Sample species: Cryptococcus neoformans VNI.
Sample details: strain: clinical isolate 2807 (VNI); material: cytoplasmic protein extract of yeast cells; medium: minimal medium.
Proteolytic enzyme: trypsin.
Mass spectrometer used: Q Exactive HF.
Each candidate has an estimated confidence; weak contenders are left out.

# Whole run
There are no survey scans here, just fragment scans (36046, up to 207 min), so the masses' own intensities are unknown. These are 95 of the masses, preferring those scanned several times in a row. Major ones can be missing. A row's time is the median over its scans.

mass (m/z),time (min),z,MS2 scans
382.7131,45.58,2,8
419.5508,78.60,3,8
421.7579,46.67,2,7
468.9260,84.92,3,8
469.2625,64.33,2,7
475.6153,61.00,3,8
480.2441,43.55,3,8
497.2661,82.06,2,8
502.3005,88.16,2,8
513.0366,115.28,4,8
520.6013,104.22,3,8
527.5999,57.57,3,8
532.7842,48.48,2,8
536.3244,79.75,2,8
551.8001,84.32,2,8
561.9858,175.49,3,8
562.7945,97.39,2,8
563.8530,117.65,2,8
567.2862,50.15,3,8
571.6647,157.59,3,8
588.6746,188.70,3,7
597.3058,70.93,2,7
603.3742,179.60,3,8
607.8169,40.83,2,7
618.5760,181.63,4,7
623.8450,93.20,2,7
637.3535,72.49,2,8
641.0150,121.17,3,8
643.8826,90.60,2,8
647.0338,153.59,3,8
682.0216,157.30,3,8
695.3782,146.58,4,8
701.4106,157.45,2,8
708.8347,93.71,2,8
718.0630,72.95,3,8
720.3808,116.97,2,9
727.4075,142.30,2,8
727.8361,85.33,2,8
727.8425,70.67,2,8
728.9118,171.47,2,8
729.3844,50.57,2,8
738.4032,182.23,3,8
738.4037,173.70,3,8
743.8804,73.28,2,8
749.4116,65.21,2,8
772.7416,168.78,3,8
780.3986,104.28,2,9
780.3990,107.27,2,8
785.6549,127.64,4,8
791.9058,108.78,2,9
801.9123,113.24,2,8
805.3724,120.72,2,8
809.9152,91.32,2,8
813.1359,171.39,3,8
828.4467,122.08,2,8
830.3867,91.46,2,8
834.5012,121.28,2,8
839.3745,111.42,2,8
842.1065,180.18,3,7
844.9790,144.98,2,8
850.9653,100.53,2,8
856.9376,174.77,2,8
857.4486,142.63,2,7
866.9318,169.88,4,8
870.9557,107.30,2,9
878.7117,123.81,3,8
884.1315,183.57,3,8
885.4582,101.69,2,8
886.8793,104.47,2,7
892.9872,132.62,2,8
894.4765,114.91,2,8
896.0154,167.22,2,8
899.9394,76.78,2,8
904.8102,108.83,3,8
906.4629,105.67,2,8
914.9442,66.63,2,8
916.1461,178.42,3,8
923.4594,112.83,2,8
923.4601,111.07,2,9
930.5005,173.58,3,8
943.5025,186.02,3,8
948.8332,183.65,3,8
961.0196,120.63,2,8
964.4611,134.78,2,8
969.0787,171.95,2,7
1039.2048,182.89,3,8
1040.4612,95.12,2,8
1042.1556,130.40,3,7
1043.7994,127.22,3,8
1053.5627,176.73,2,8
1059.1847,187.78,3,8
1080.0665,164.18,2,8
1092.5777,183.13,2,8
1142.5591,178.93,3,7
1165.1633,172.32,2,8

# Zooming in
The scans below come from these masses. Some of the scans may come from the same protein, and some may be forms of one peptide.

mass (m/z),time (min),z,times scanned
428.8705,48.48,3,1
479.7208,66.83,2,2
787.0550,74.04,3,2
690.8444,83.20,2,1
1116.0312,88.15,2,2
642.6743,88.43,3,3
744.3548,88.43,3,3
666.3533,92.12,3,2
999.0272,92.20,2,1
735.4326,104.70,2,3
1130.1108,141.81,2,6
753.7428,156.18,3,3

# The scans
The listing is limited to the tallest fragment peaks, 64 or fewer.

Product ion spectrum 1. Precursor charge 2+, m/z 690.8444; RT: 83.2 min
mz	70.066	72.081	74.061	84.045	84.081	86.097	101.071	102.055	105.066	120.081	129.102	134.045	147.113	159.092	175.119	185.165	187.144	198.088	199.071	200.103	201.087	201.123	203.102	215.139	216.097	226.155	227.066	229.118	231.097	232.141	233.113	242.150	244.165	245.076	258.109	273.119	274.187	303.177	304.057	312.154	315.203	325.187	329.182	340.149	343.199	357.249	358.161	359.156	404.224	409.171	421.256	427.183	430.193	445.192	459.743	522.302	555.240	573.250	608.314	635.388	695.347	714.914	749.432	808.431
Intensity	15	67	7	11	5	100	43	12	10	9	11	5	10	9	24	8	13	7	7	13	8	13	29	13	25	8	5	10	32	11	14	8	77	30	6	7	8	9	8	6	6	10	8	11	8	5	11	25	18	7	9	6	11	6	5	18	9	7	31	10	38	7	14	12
Best match: EDLSQLSGFTAGR
How sure: confident, 99%
Runners-up: none
From: Nuclear pore complex protein Nup98-Nup96 (CNAG_07469, J9VN45)
Peak identities: {"74.061": "Imm-T", "84.045": "Imm-E-18", "86.097": "Imm-L/I", "101.071": "Imm-Q", "102.055": "a1", "120.081": "Imm-F", "175.119": "y1", "227.066": "b2-18", "232.141": "y2", "245.076": "b2", "303.177": "y3", "329.182": "int(LSQ)", "340.149": "b3-18", "358.161": "b3", "404.224": "y4", "427.183": "b4-18", "445.192": "b4", "459.743": "y9-18^2", "555.240": "b5-18", "573.250": "b5", "608.314": "y6", "695.347": "y7", "808.431": "y8"}
Looks chimeric with: TEQASLNLTFVR [z=2] - b2 231.097, y2 274.187, b3 359.156, y3 421.256, b4 430.193, y4 522.302, y5 635.388, y6 749.432

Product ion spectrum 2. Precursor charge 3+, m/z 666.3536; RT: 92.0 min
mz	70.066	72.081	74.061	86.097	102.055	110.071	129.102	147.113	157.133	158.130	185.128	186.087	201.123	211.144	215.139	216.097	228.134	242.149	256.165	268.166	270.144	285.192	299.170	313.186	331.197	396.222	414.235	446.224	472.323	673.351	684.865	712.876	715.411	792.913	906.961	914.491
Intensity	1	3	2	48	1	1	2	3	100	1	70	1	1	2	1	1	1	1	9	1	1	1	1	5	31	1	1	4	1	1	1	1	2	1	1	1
Best match: ALAGTTNFGHIIQNLDPSK
How sure: confident, 99%
Runners-up: none
From: Probable acetate kinase (CNAG_06432, J9W3A6)
Peak identities: {"70.066": "Imm-P", "74.061": "y1^2", "86.097": "Imm-L/I", "110.071": "Imm-H", "129.102": "y1-18", "147.113": "y1", "157.133": "a2", "185.128": "b2", "216.097": "int(TN)", "228.134": "int(NL)", "242.149": "int(IQ)", "256.165": "b3", "285.192": "a4", "313.186": "b4", "331.197": "y3", "396.222": "b5-18", "414.235": "b5", "446.224": "y4", "673.351": "y6", "684.865": "y12^2", "906.961": "y17^2", "914.491": "y8"}

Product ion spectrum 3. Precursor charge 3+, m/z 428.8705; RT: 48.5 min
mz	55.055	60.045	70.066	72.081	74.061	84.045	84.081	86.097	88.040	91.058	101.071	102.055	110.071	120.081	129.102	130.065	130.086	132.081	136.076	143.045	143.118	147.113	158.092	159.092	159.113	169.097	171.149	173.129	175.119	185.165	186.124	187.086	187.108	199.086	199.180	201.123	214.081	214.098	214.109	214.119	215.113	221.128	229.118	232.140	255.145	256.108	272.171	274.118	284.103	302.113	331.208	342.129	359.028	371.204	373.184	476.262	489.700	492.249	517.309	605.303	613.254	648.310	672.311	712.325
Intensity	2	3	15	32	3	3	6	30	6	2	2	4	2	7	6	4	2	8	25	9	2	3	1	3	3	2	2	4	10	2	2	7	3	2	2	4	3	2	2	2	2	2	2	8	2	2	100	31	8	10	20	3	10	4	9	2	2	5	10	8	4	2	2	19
Best match: DWVRDPEDPR
How sure: probable, 90%
Runners-up: none
From: Nuclear pore complex protein Nup98-Nup96 (CNAG_07469, J9VN45)
Peak identities: {"70.066": "Imm-P", "72.081": "Imm-V", "84.045": "Imm-E-18", "88.040": "a1", "102.055": "Imm-E", "158.092": "y1-17", "159.092": "Imm-W", "175.119": "y1", "255.145": "y2-17", "272.171": "y2", "274.118": "a2", "284.103": "b2-18", "302.113": "b2", "342.129": "int(DPE)", "371.204": "int(VRD)", "373.184": "a3", "492.249": "y8^2", "672.311": "b5"}
Looks chimeric with: ARFTEYSVVGR [z=3] - y2 232.140, y3 331.208, b4 476.262, y5 517.309, b5 605.303

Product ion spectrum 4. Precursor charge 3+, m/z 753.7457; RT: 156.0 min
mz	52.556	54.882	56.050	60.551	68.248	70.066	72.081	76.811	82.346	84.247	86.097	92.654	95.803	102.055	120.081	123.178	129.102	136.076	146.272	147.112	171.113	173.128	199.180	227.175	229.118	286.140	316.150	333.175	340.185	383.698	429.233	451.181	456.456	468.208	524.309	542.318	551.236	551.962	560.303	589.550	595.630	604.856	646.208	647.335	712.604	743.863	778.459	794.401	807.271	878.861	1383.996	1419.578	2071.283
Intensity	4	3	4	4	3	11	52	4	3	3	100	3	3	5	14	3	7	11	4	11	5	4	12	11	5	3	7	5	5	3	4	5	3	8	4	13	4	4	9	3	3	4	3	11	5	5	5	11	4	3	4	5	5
Best match: LLSEVPIESIDGLVFSGGIGEK
How sure: probable, 90%
Runners-up: none
From: Probable acetate kinase (CNAG_06432, J9W3A6)
Peak identities: {"70.066": "Imm-P", "72.081": "Imm-V", "86.097": "Imm-L/I", "102.055": "Imm-E", "120.081": "Imm-F", "129.102": "y1-18", "147.112": "y1", "171.113": "int(GL)", "199.180": "a2", "227.175": "b2", "229.118": "int(EV)", "286.140": "int(IDG)", "316.150": "y3-17", "333.175": "y3", "340.185": "int(PIE)", "429.233": "y4-17", "524.309": "b5-18", "542.318": "b5", "560.303": "y6", "647.335": "y7", "794.401": "y8"}

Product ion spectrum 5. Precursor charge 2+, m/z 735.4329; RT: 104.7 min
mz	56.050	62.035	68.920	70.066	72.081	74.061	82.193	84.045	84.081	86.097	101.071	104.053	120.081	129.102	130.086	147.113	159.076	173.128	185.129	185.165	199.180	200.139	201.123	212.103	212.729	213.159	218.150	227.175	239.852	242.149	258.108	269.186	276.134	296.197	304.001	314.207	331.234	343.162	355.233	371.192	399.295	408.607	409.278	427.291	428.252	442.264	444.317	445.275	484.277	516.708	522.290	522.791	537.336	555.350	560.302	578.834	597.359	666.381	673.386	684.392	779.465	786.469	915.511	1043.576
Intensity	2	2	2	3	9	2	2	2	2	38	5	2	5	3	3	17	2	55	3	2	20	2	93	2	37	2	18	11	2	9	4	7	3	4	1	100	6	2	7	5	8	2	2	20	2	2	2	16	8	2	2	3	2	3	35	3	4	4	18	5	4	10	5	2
Best match: not identified

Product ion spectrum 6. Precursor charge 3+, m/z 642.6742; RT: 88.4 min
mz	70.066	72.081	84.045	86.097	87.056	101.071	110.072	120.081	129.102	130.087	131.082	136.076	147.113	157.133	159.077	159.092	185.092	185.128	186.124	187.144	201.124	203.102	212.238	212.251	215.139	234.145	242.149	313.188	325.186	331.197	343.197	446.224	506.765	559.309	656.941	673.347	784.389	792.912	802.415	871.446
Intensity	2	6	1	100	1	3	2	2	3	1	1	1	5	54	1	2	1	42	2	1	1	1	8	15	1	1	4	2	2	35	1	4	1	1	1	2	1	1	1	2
Compared with scan 2, this peptide measures about 71.04 Da lighter. Shared peaks include scan 2's y1, y3, y4 and y6. Shifted by that mass, divided by the ion's charge: that scan's b3 to 185.128 (b2 here), b4 to 242.149 (b3 here), b5 to 343.197 (b4 here), y17^2 to 871.446 (y16^2 here).
Best match: LAGTTNFGHIIQNLDPSK
How sure: confident, 99%
Runners-up: none
From: Probable acetate kinase (CNAG_06432, J9W3A6)
Peak identities: {"70.066": "Imm-P", "84.045": "Imm-Q-17", "86.097": "Imm-L/I", "87.056": "Imm-N", "101.071": "Imm-Q", "110.072": "Imm-H", "120.081": "Imm-F", "129.102": "y1-18", "130.087": "y1-17", "131.082": "int(GT-28)", "147.113": "y1", "157.133": "a2", "159.077": "int(GT)", "185.092": "int(PS)", "185.128": "b2", "203.102": "int(TT)", "234.145": "y2", "242.149": "b3", "313.188": "y3-18", "325.186": "b4-18", "331.197": "y3", "343.197": "b4", "446.224": "y4", "506.765": "b10^2", "559.309": "y5", "673.347": "y6", "784.389": "y7-17", "871.446": "y16^2"}

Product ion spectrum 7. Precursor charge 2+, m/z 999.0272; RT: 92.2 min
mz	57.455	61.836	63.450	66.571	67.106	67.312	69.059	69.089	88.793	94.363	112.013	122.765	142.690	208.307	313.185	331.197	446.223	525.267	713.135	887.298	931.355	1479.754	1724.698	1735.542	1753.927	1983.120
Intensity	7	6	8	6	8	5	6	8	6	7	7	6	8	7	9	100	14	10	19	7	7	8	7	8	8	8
The same neutral mass as scan 2, in a different charge state and at about the same time. The peaks in common include that scan's b4, y3 and y4.
Best match: ALAGTTNFGHIIQNLDPSK
How sure: possible, 60%
Runners-up: none
From: Probable acetate kinase (CNAG_06432, J9W3A6), if the peptide is right
Peak identities: {"313.185": "b4", "331.197": "y3", "446.223": "y4"}

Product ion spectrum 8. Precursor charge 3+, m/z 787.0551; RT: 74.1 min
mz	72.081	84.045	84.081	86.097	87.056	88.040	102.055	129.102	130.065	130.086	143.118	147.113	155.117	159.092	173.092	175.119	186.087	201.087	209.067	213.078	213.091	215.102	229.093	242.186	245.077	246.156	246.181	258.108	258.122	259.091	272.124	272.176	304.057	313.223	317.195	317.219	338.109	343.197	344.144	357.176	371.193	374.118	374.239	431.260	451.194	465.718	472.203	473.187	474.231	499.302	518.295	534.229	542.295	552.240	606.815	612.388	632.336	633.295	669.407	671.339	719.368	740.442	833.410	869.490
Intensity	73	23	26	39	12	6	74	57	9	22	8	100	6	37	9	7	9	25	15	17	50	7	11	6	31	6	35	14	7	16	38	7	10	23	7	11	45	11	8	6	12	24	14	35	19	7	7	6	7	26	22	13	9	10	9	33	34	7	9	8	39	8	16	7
Best match: KLAWLGAEVDEEANNSNSGGAVK
How sure: confident, 99%
Runners-up: none
From: Probable acetate kinase (CNAG_06432, J9W3A6)
Peak identities: {"72.081": "Imm-V", "84.045": "Imm-E-18", "84.081": "Imm-K-17", "86.097": "Imm-L/I", "87.056": "Imm-N", "88.040": "Imm-D", "102.055": "Imm-E", "129.102": "y1-18", "130.086": "y1-17", "147.113": "y1", "159.092": "Imm-W", "173.092": "int(AE-28)", "186.087": "int(AN)", "201.087": "int(AE)", "215.102": "int(VD)", "229.093": "int(NN)", "242.186": "b2", "245.077": "int(DE)", "246.181": "y2", "258.108": "int(GAE)", "258.122": "int(AW)", "259.091": "int(EE)", "313.223": "b3", "317.219": "y3", "344.144": "int(EVD)", "357.176": "int(GAEV)", "371.193": "int(LGAE)", "374.118": "int(DEE)", "374.239": "y4", "431.260": "y5", "465.718": "y10-17^2", "473.187": "int(EVDE)", "474.231": "y10^2", "499.302": "b4", "518.295": "y6", "542.295": "b10^2", "606.815": "b11^2", "612.388": "b5", "632.336": "y7", "669.407": "b6", "671.339": "b12^2", "719.368": "y8", "740.442": "b7", "833.410": "y9", "869.490": "b8"}

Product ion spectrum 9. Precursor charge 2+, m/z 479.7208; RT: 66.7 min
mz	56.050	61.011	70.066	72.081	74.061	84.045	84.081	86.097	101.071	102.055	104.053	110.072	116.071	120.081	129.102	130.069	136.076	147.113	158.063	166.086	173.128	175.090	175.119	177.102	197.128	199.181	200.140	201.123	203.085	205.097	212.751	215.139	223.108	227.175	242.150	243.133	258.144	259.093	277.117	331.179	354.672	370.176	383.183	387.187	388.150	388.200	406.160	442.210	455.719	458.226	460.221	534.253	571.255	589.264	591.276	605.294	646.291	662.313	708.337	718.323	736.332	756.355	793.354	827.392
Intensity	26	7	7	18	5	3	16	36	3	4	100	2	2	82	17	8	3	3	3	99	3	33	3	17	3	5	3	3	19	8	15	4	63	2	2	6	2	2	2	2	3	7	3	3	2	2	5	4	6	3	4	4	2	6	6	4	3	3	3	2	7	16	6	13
Best match: MAKEEFGF
How sure: confident, 99%
Runners-up: none
From: Probable acetate kinase (CNAG_06432, J9W3A6)
Peak identities: {"84.045": "Imm-E-18", "84.081": "Imm-K-17", "102.055": "Imm-E", "104.053": "Imm-M", "120.081": "Imm-F", "166.086": "y1", "175.090": "a2", "200.140": "int(AK)", "203.085": "b2", "205.097": "y2-18", "223.108": "y2", "258.144": "int(KE)", "259.093": "int(EE)", "277.117": "int(EF)", "331.179": "b3", "370.176": "y3", "387.187": "int(KEE)", "388.150": "int(EEF-18)", "406.160": "int(EEF)", "442.210": "b4-18", "458.226": "int(AKEE)", "460.221": "b4", "534.253": "int(KEEF)", "571.255": "b5-18", "589.264": "b5", "708.337": "a6", "718.323": "b6-18", "736.332": "b6", "756.355": "y6", "793.354": "b7", "827.392": "y7"}

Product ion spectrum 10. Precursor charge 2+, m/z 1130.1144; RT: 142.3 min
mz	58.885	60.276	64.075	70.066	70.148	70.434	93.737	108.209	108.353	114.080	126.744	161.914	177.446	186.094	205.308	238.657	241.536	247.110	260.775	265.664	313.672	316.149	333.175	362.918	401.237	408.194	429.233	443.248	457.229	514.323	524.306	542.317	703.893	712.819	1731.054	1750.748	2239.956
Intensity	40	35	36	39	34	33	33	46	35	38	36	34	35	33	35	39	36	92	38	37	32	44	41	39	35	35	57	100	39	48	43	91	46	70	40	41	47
Best match: LLSEVPIESIDGLVFSGGIGEK
How sure: possible, 60%
Runners-up: none
From: Probable acetate kinase (CNAG_06432, J9W3A6), if the peptide is right
Peak identities: {"70.066": "Imm-P", "316.149": "y3-17", "333.175": "y3", "429.233": "y4-17", "443.248": "b4", "514.323": "a5", "524.306": "b5-18", "542.317": "b5"}

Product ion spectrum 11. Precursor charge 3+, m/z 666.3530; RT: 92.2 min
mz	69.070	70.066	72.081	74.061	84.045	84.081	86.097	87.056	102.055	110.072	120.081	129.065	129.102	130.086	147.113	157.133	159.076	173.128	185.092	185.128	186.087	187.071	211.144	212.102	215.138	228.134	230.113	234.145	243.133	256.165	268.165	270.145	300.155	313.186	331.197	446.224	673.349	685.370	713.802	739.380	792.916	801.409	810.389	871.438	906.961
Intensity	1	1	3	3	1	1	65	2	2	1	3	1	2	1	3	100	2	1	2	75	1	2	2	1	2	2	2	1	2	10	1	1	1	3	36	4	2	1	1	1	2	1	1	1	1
The same precursor as scan 2 and at about the same time. Shared peaks include scan 2's b3, b4, y1, y1^2, y3, y4, y6 and y17^2.
Best match: ALAGTTNFGHIIQNLDPSK
How sure: confident, 99%
Runners-up: none
From: Probable acetate kinase (CNAG_06432, J9W3A6)
Peak identities: {"70.066": "Imm-P", "74.061": "y1^2", "84.045": "Imm-Q-17", "84.081": "Imm-K-17", "86.097": "Imm-L/I", "87.056": "Imm-N", "110.072": "Imm-H", "120.081": "Imm-F", "129.065": "int(AG)", "129.102": "y1-18", "130.086": "y1-17", "147.113": "y1", "157.133": "a2", "159.076": "int(GT)", "185.092": "int(PS)", "185.128": "b2", "212.102": "int(AGT-18)", "228.134": "int(NL)", "230.113": "int(AGT)", "234.145": "y2", "256.165": "b3", "313.186": "b4", "331.197": "y3", "446.224": "y4", "673.349": "y6", "801.409": "y7", "871.438": "y16^2", "906.961": "y17^2"}

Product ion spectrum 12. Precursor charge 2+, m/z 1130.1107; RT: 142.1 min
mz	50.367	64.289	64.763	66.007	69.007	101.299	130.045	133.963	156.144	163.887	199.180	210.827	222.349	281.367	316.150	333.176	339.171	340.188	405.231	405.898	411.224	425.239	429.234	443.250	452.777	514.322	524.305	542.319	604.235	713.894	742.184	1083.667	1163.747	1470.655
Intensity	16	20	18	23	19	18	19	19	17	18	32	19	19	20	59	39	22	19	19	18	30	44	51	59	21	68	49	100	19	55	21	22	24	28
Best match: LLSEVPIESIDGLVFSGGIGEK
How sure: possible, 60%
Runners-up: none
From: Probable acetate kinase (CNAG_06432, J9W3A6), if the peptide is right
Peak identities: {"199.180": "a2", "316.150": "y3-17", "333.176": "y3", "340.188": "int(PIE)", "425.239": "b4-18", "429.234": "y4-17", "443.250": "b4", "514.322": "a5", "524.305": "b5-18", "542.319": "b5"}

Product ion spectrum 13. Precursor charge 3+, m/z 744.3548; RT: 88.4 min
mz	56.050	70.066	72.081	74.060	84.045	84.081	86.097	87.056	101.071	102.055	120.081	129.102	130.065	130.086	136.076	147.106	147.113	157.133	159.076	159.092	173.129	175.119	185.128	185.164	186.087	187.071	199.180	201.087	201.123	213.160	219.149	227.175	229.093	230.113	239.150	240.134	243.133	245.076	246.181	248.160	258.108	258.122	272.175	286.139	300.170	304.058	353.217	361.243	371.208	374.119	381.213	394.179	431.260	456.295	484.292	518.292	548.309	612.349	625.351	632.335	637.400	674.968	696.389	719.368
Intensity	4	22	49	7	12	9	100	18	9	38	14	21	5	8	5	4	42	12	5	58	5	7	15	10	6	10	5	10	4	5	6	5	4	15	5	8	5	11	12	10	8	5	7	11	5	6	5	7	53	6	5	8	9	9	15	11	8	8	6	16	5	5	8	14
Against scan 8, this peptide measures about 128.10 Da lighter. The peaks in common include scan 8's y1, y2, y5, y6, y7 and y8. Moved by the same mass: scan 8's b3 to 185.128 (b2 here), b4 to 371.208 (b3 here), b5 to 484.292 (b4 here), b7 to 612.349 (b6 here).
Best match: LAWLGAEVDEEANNSNSGGAVK
How sure: probable, 90%
Runners-up: none
From: Probable acetate kinase (CNAG_06432, J9W3A6)
Peak identities: {"72.081": "Imm-V", "74.060": "y1^2", "84.045": "Imm-E-18", "84.081": "Imm-K-17", "86.097": "Imm-L/I", "87.056": "Imm-N", "102.055": "Imm-E", "129.102": "y1-18", "130.086": "y1-17", "147.113": "y1", "157.133": "a2", "159.092": "Imm-W", "185.128": "b2", "186.087": "int(AN)", "201.087": "int(AE)", "229.093": "int(NN)", "245.076": "int(DE)", "246.181": "y2", "258.108": "int(GAE)", "258.122": "int(AW)", "272.175": "int(WL-28)", "300.170": "int(WL)", "371.208": "b3", "374.119": "int(DEE)", "431.260": "y5", "456.295": "a4", "484.292": "b4", "518.292": "y6", "612.349": "b6", "632.335": "y7", "719.368": "y8"}

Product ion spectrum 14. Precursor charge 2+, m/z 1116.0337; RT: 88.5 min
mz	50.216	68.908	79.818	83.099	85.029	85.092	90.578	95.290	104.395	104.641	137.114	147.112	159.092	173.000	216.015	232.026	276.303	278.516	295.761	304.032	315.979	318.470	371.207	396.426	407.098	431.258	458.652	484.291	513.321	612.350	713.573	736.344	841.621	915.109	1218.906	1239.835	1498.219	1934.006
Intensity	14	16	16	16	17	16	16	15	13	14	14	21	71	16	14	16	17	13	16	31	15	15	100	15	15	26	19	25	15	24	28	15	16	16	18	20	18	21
Same neutral mass as scan 13, at another charge and at about the same time. Recurring here: that scan's b3, b4, b6, y1 and y5.
Best match: LAWLGAEVDEEANNSNSGGAVK
How sure: possible, 60%
Runners-up: none
From: Probable acetate kinase (CNAG_06432, J9W3A6), if the peptide is right
Peak identities: {"147.112": "y1", "159.092": "Imm-W", "371.207": "b3", "431.258": "y5", "484.291": "b4", "612.350": "b6"}

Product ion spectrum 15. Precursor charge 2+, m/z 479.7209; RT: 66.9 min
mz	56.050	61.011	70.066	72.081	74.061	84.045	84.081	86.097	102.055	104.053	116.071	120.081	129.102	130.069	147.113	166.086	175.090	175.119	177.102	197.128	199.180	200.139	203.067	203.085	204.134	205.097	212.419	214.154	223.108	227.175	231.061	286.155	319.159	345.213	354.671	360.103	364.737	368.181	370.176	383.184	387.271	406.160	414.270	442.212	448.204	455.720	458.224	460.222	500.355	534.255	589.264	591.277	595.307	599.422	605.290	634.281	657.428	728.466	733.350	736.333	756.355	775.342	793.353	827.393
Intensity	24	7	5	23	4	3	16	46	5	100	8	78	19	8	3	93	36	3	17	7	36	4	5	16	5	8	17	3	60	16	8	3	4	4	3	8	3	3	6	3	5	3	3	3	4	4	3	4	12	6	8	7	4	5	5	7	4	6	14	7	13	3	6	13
Same precursor as scan 9 and at about the same time. The peaks in common include scan 9's b5, b6, b7, y1, y2, y3, y6 and y7.
Best match: MAKEEFGF
How sure: confident, 99%
Runners-up: none
From: Probable acetate kinase (CNAG_06432, J9W3A6)
Peak identities: {"84.045": "Imm-E-18", "84.081": "Imm-K-17", "102.055": "Imm-E", "104.053": "Imm-M", "120.081": "Imm-F", "166.086": "y1", "175.090": "a2", "200.139": "int(AK)", "203.085": "b2", "205.097": "y2-18", "223.108": "y2", "370.176": "y3", "406.160": "int(EEF)", "442.212": "b4-18", "458.224": "int(AKEE)", "460.222": "b4", "534.255": "int(KEEF)", "589.264": "b5", "736.333": "b6", "756.355": "y6", "775.342": "b7-18", "793.353": "b7", "827.393": "y7"}
Looks chimeric with: DDEVLIVR [z=2] - y1 175.119, b2 231.061, b3 360.103, y3 387.271, y4 500.355, y5 599.422, y6 728.466

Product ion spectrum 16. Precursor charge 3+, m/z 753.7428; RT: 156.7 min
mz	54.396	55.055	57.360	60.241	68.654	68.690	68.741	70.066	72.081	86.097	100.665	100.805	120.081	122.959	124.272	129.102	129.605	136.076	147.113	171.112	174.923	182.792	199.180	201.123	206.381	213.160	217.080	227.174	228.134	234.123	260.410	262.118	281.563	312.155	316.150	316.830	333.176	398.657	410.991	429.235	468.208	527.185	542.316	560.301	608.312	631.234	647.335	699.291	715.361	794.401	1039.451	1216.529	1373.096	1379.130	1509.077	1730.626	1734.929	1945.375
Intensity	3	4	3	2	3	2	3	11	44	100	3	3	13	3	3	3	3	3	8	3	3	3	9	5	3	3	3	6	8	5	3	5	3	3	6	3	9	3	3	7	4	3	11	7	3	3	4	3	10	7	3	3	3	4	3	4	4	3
The same precursor as scan 4. Shared peaks include that scan's b2, b5, y1, y3, y6, y7 and y8.
Best match: LLSEVPIESIDGLVFSGGIGEK
How sure: probable, 90%
Runners-up: none
From: Probable acetate kinase (CNAG_06432, J9W3A6)
Peak identities: {"70.066": "Imm-P", "72.081": "Imm-V", "86.097": "Imm-L/I", "120.081": "Imm-F", "129.102": "y1-18", "147.113": "y1", "171.112": "int(GL)", "199.180": "a2", "201.123": "int(LS)", "213.160": "int(LV)", "217.080": "int(SE)", "227.174": "b2", "228.134": "int(GGI)", "316.150": "y3-17", "333.176": "y3", "429.235": "y4-17", "542.316": "b5", "560.301": "y6", "647.335": "y7", "794.401": "y8"}

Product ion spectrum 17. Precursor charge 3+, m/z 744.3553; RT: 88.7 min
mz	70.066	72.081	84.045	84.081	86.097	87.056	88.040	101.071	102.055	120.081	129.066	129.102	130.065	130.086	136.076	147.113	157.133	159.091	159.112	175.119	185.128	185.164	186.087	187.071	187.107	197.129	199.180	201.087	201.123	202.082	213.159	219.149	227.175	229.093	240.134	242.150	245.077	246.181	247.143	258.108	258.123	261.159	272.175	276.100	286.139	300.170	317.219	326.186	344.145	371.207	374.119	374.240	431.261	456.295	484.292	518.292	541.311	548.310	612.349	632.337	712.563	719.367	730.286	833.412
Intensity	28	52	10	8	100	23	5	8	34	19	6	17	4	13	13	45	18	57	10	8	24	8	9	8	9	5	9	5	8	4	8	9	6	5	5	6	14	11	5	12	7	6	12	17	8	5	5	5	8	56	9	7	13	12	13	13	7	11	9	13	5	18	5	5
The same precursor as scan 13 and at about the same time. The peaks in common include that scan's b4, b6, y1, y2, y5, y6, y7 and y8.
Best match: LAWLGAEVDEEANNSNSGGAVK
How sure: confident, 99%
Runners-up: none
From: Probable acetate kinase (CNAG_06432, J9W3A6)
Peak identities: {"72.081": "Imm-V", "84.045": "Imm-E-18", "84.081": "Imm-K-17", "86.097": "Imm-L/I", "87.056": "Imm-N", "88.040": "Imm-D", "101.071": "int(GA-28)", "102.055": "Imm-E", "129.066": "int(GA)", "129.102": "y1-18", "130.086": "y1-17", "147.113": "y1", "157.133": "a2", "159.091": "Imm-W", "159.112": "y3^2", "185.128": "b2", "186.087": "int(AN)", "201.087": "int(AE)", "202.082": "int(NS)", "229.093": "int(NN)", "242.150": "int(LGA)", "245.077": "int(DE)", "246.181": "y2", "258.108": "int(GAE)", "258.123": "int(AW)", "272.175": "int(WL-28)", "300.170": "int(WL)", "317.219": "y3", "344.145": "int(EVD)", "371.207": "b3", "374.119": "int(DEE)", "374.240": "y4", "431.261": "y5", "456.295": "a4", "484.292": "b4", "518.292": "y6", "541.311": "b5", "612.349": "b6", "632.337": "y7", "719.367": "y8", "833.412": "y9"}

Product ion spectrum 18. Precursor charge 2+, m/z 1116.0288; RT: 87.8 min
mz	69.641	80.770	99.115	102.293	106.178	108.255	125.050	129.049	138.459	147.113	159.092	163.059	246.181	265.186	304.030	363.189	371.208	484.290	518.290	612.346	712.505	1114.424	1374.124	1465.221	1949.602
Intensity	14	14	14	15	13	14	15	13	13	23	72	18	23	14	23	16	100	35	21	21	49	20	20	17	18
Same neutral mass as scan 13, at another charge. The peaks in common include that scan's b3, b4, b6, y1, y2 and y6.
Best match: LAWLGAEVDEEANNSNSGGAVK
How sure: probable, 90%
Runners-up: none
From: Probable acetate kinase (CNAG_06432, J9W3A6)
Peak identities: {"147.113": "y1", "159.092": "Imm-W", "246.181": "y2", "371.208": "b3", "484.290": "b4", "518.290": "y6", "612.346": "b6"}

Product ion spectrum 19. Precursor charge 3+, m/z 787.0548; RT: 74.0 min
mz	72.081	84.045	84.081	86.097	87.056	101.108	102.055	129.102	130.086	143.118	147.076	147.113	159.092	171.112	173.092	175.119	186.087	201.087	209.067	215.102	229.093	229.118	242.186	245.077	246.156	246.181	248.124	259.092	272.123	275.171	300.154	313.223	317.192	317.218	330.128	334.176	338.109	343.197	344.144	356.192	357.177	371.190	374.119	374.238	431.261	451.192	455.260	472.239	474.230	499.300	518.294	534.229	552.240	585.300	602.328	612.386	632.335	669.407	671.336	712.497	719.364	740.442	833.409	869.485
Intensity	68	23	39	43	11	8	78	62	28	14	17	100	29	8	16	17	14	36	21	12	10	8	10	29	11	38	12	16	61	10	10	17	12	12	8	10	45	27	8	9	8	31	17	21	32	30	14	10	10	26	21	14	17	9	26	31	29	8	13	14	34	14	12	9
The same precursor as scan 8 and at about the same time. Recurring here: that scan's y3, y4, y5, y6, y7, y8, y9 and y10^2.
Best match: KLAWLGAEVDEEANNSNSGGAVK
How sure: confident, 99%
Runners-up: none
From: Probable acetate kinase (CNAG_06432, J9W3A6)
Peak identities: {"72.081": "Imm-V", "84.045": "Imm-E-18", "84.081": "Imm-K-17", "86.097": "Imm-L/I", "87.056": "Imm-N", "101.108": "a1", "102.055": "Imm-E", "129.102": "y1-18", "130.086": "y1-17", "143.118": "int(LG-28)", "147.113": "y1", "159.092": "Imm-W", "171.112": "int(LG)", "173.092": "int(AE-28)", "186.087": "int(AN)", "201.087": "int(AE)", "215.102": "int(VD)", "229.093": "int(NN)", "229.118": "int(EV)", "242.186": "b2", "245.077": "int(DE)", "246.181": "y2", "259.092": "int(EE)", "300.154": "int(AEV)", "313.223": "b3", "317.218": "y3", "330.128": "int(EEA)", "344.144": "int(EVD)", "357.177": "int(GAEV)", "371.190": "int(LGAE)", "374.119": "int(DEE)", "374.238": "y4", "431.261": "y5", "474.230": "y10^2", "499.300": "b4", "518.294": "y6", "612.386": "b5", "632.335": "y7", "669.407": "b6", "671.336": "b12^2", "719.364": "y8", "740.442": "b7", "833.409": "y9", "869.485": "b8"}

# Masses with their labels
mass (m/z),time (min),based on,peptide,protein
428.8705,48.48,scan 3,DWVRDPEDPR,Nuclear pore complex protein Nup98-Nup96 (J9VN45)
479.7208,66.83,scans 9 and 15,MAKEEFGF,Probable acetate kinase (J9W3A6)
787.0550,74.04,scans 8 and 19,KLAWLGAEVDEEANNSNSGGAVK,Probable acetate kinase (J9W3A6)
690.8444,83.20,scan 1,EDLSQLSGFTAGR,Nuclear pore complex protein Nup98-Nup96 (J9VN45)
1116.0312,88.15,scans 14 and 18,LAWLGAEVDEEANNSNSGGAVK,Probable acetate kinase (J9W3A6)
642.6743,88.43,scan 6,LAGTTNFGHIIQNLDPSK,Probable acetate kinase (J9W3A6)
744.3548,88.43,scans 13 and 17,LAWLGAEVDEEANNSNSGGAVK,Probable acetate kinase (J9W3A6)
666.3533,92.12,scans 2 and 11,ALAGTTNFGHIIQNLDPSK,Probable acetate kinase (J9W3A6)
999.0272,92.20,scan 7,ALAGTTNFGHIIQNLDPSK (uncertain),"Probable acetate kinase (J9W3A6), if the peptide is right"
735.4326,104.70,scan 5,unlabelled,-
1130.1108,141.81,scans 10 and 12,LLSEVPIESIDGLVFSGGIGEK (uncertain),"Probable acetate kinase (J9W3A6), if the peptide is right"
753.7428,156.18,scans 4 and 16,LLSEVPIESIDGLVFSGGIGEK,Probable acetate kinase (J9W3A6)

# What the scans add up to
- Scans 1 and 3: 2 peptides of Nuclear pore complex protein Nup98-Nup96 (CNAG_07469, J9VN45). These scans cover residues 963-975 and 1046-1055 of its 1850 residues.
- Scans 2, 4, 6, 8, 9, 11, 13, 15, 16, 17, 18 and 19: 6 peptides of Probable acetate kinase (CNAG_06432, J9W3A6). These scans cover residues 295-313, 344-365, 376-398 and 423-430 of its 430 residues. Scans 7, 10, 12 and 14 may belong here too.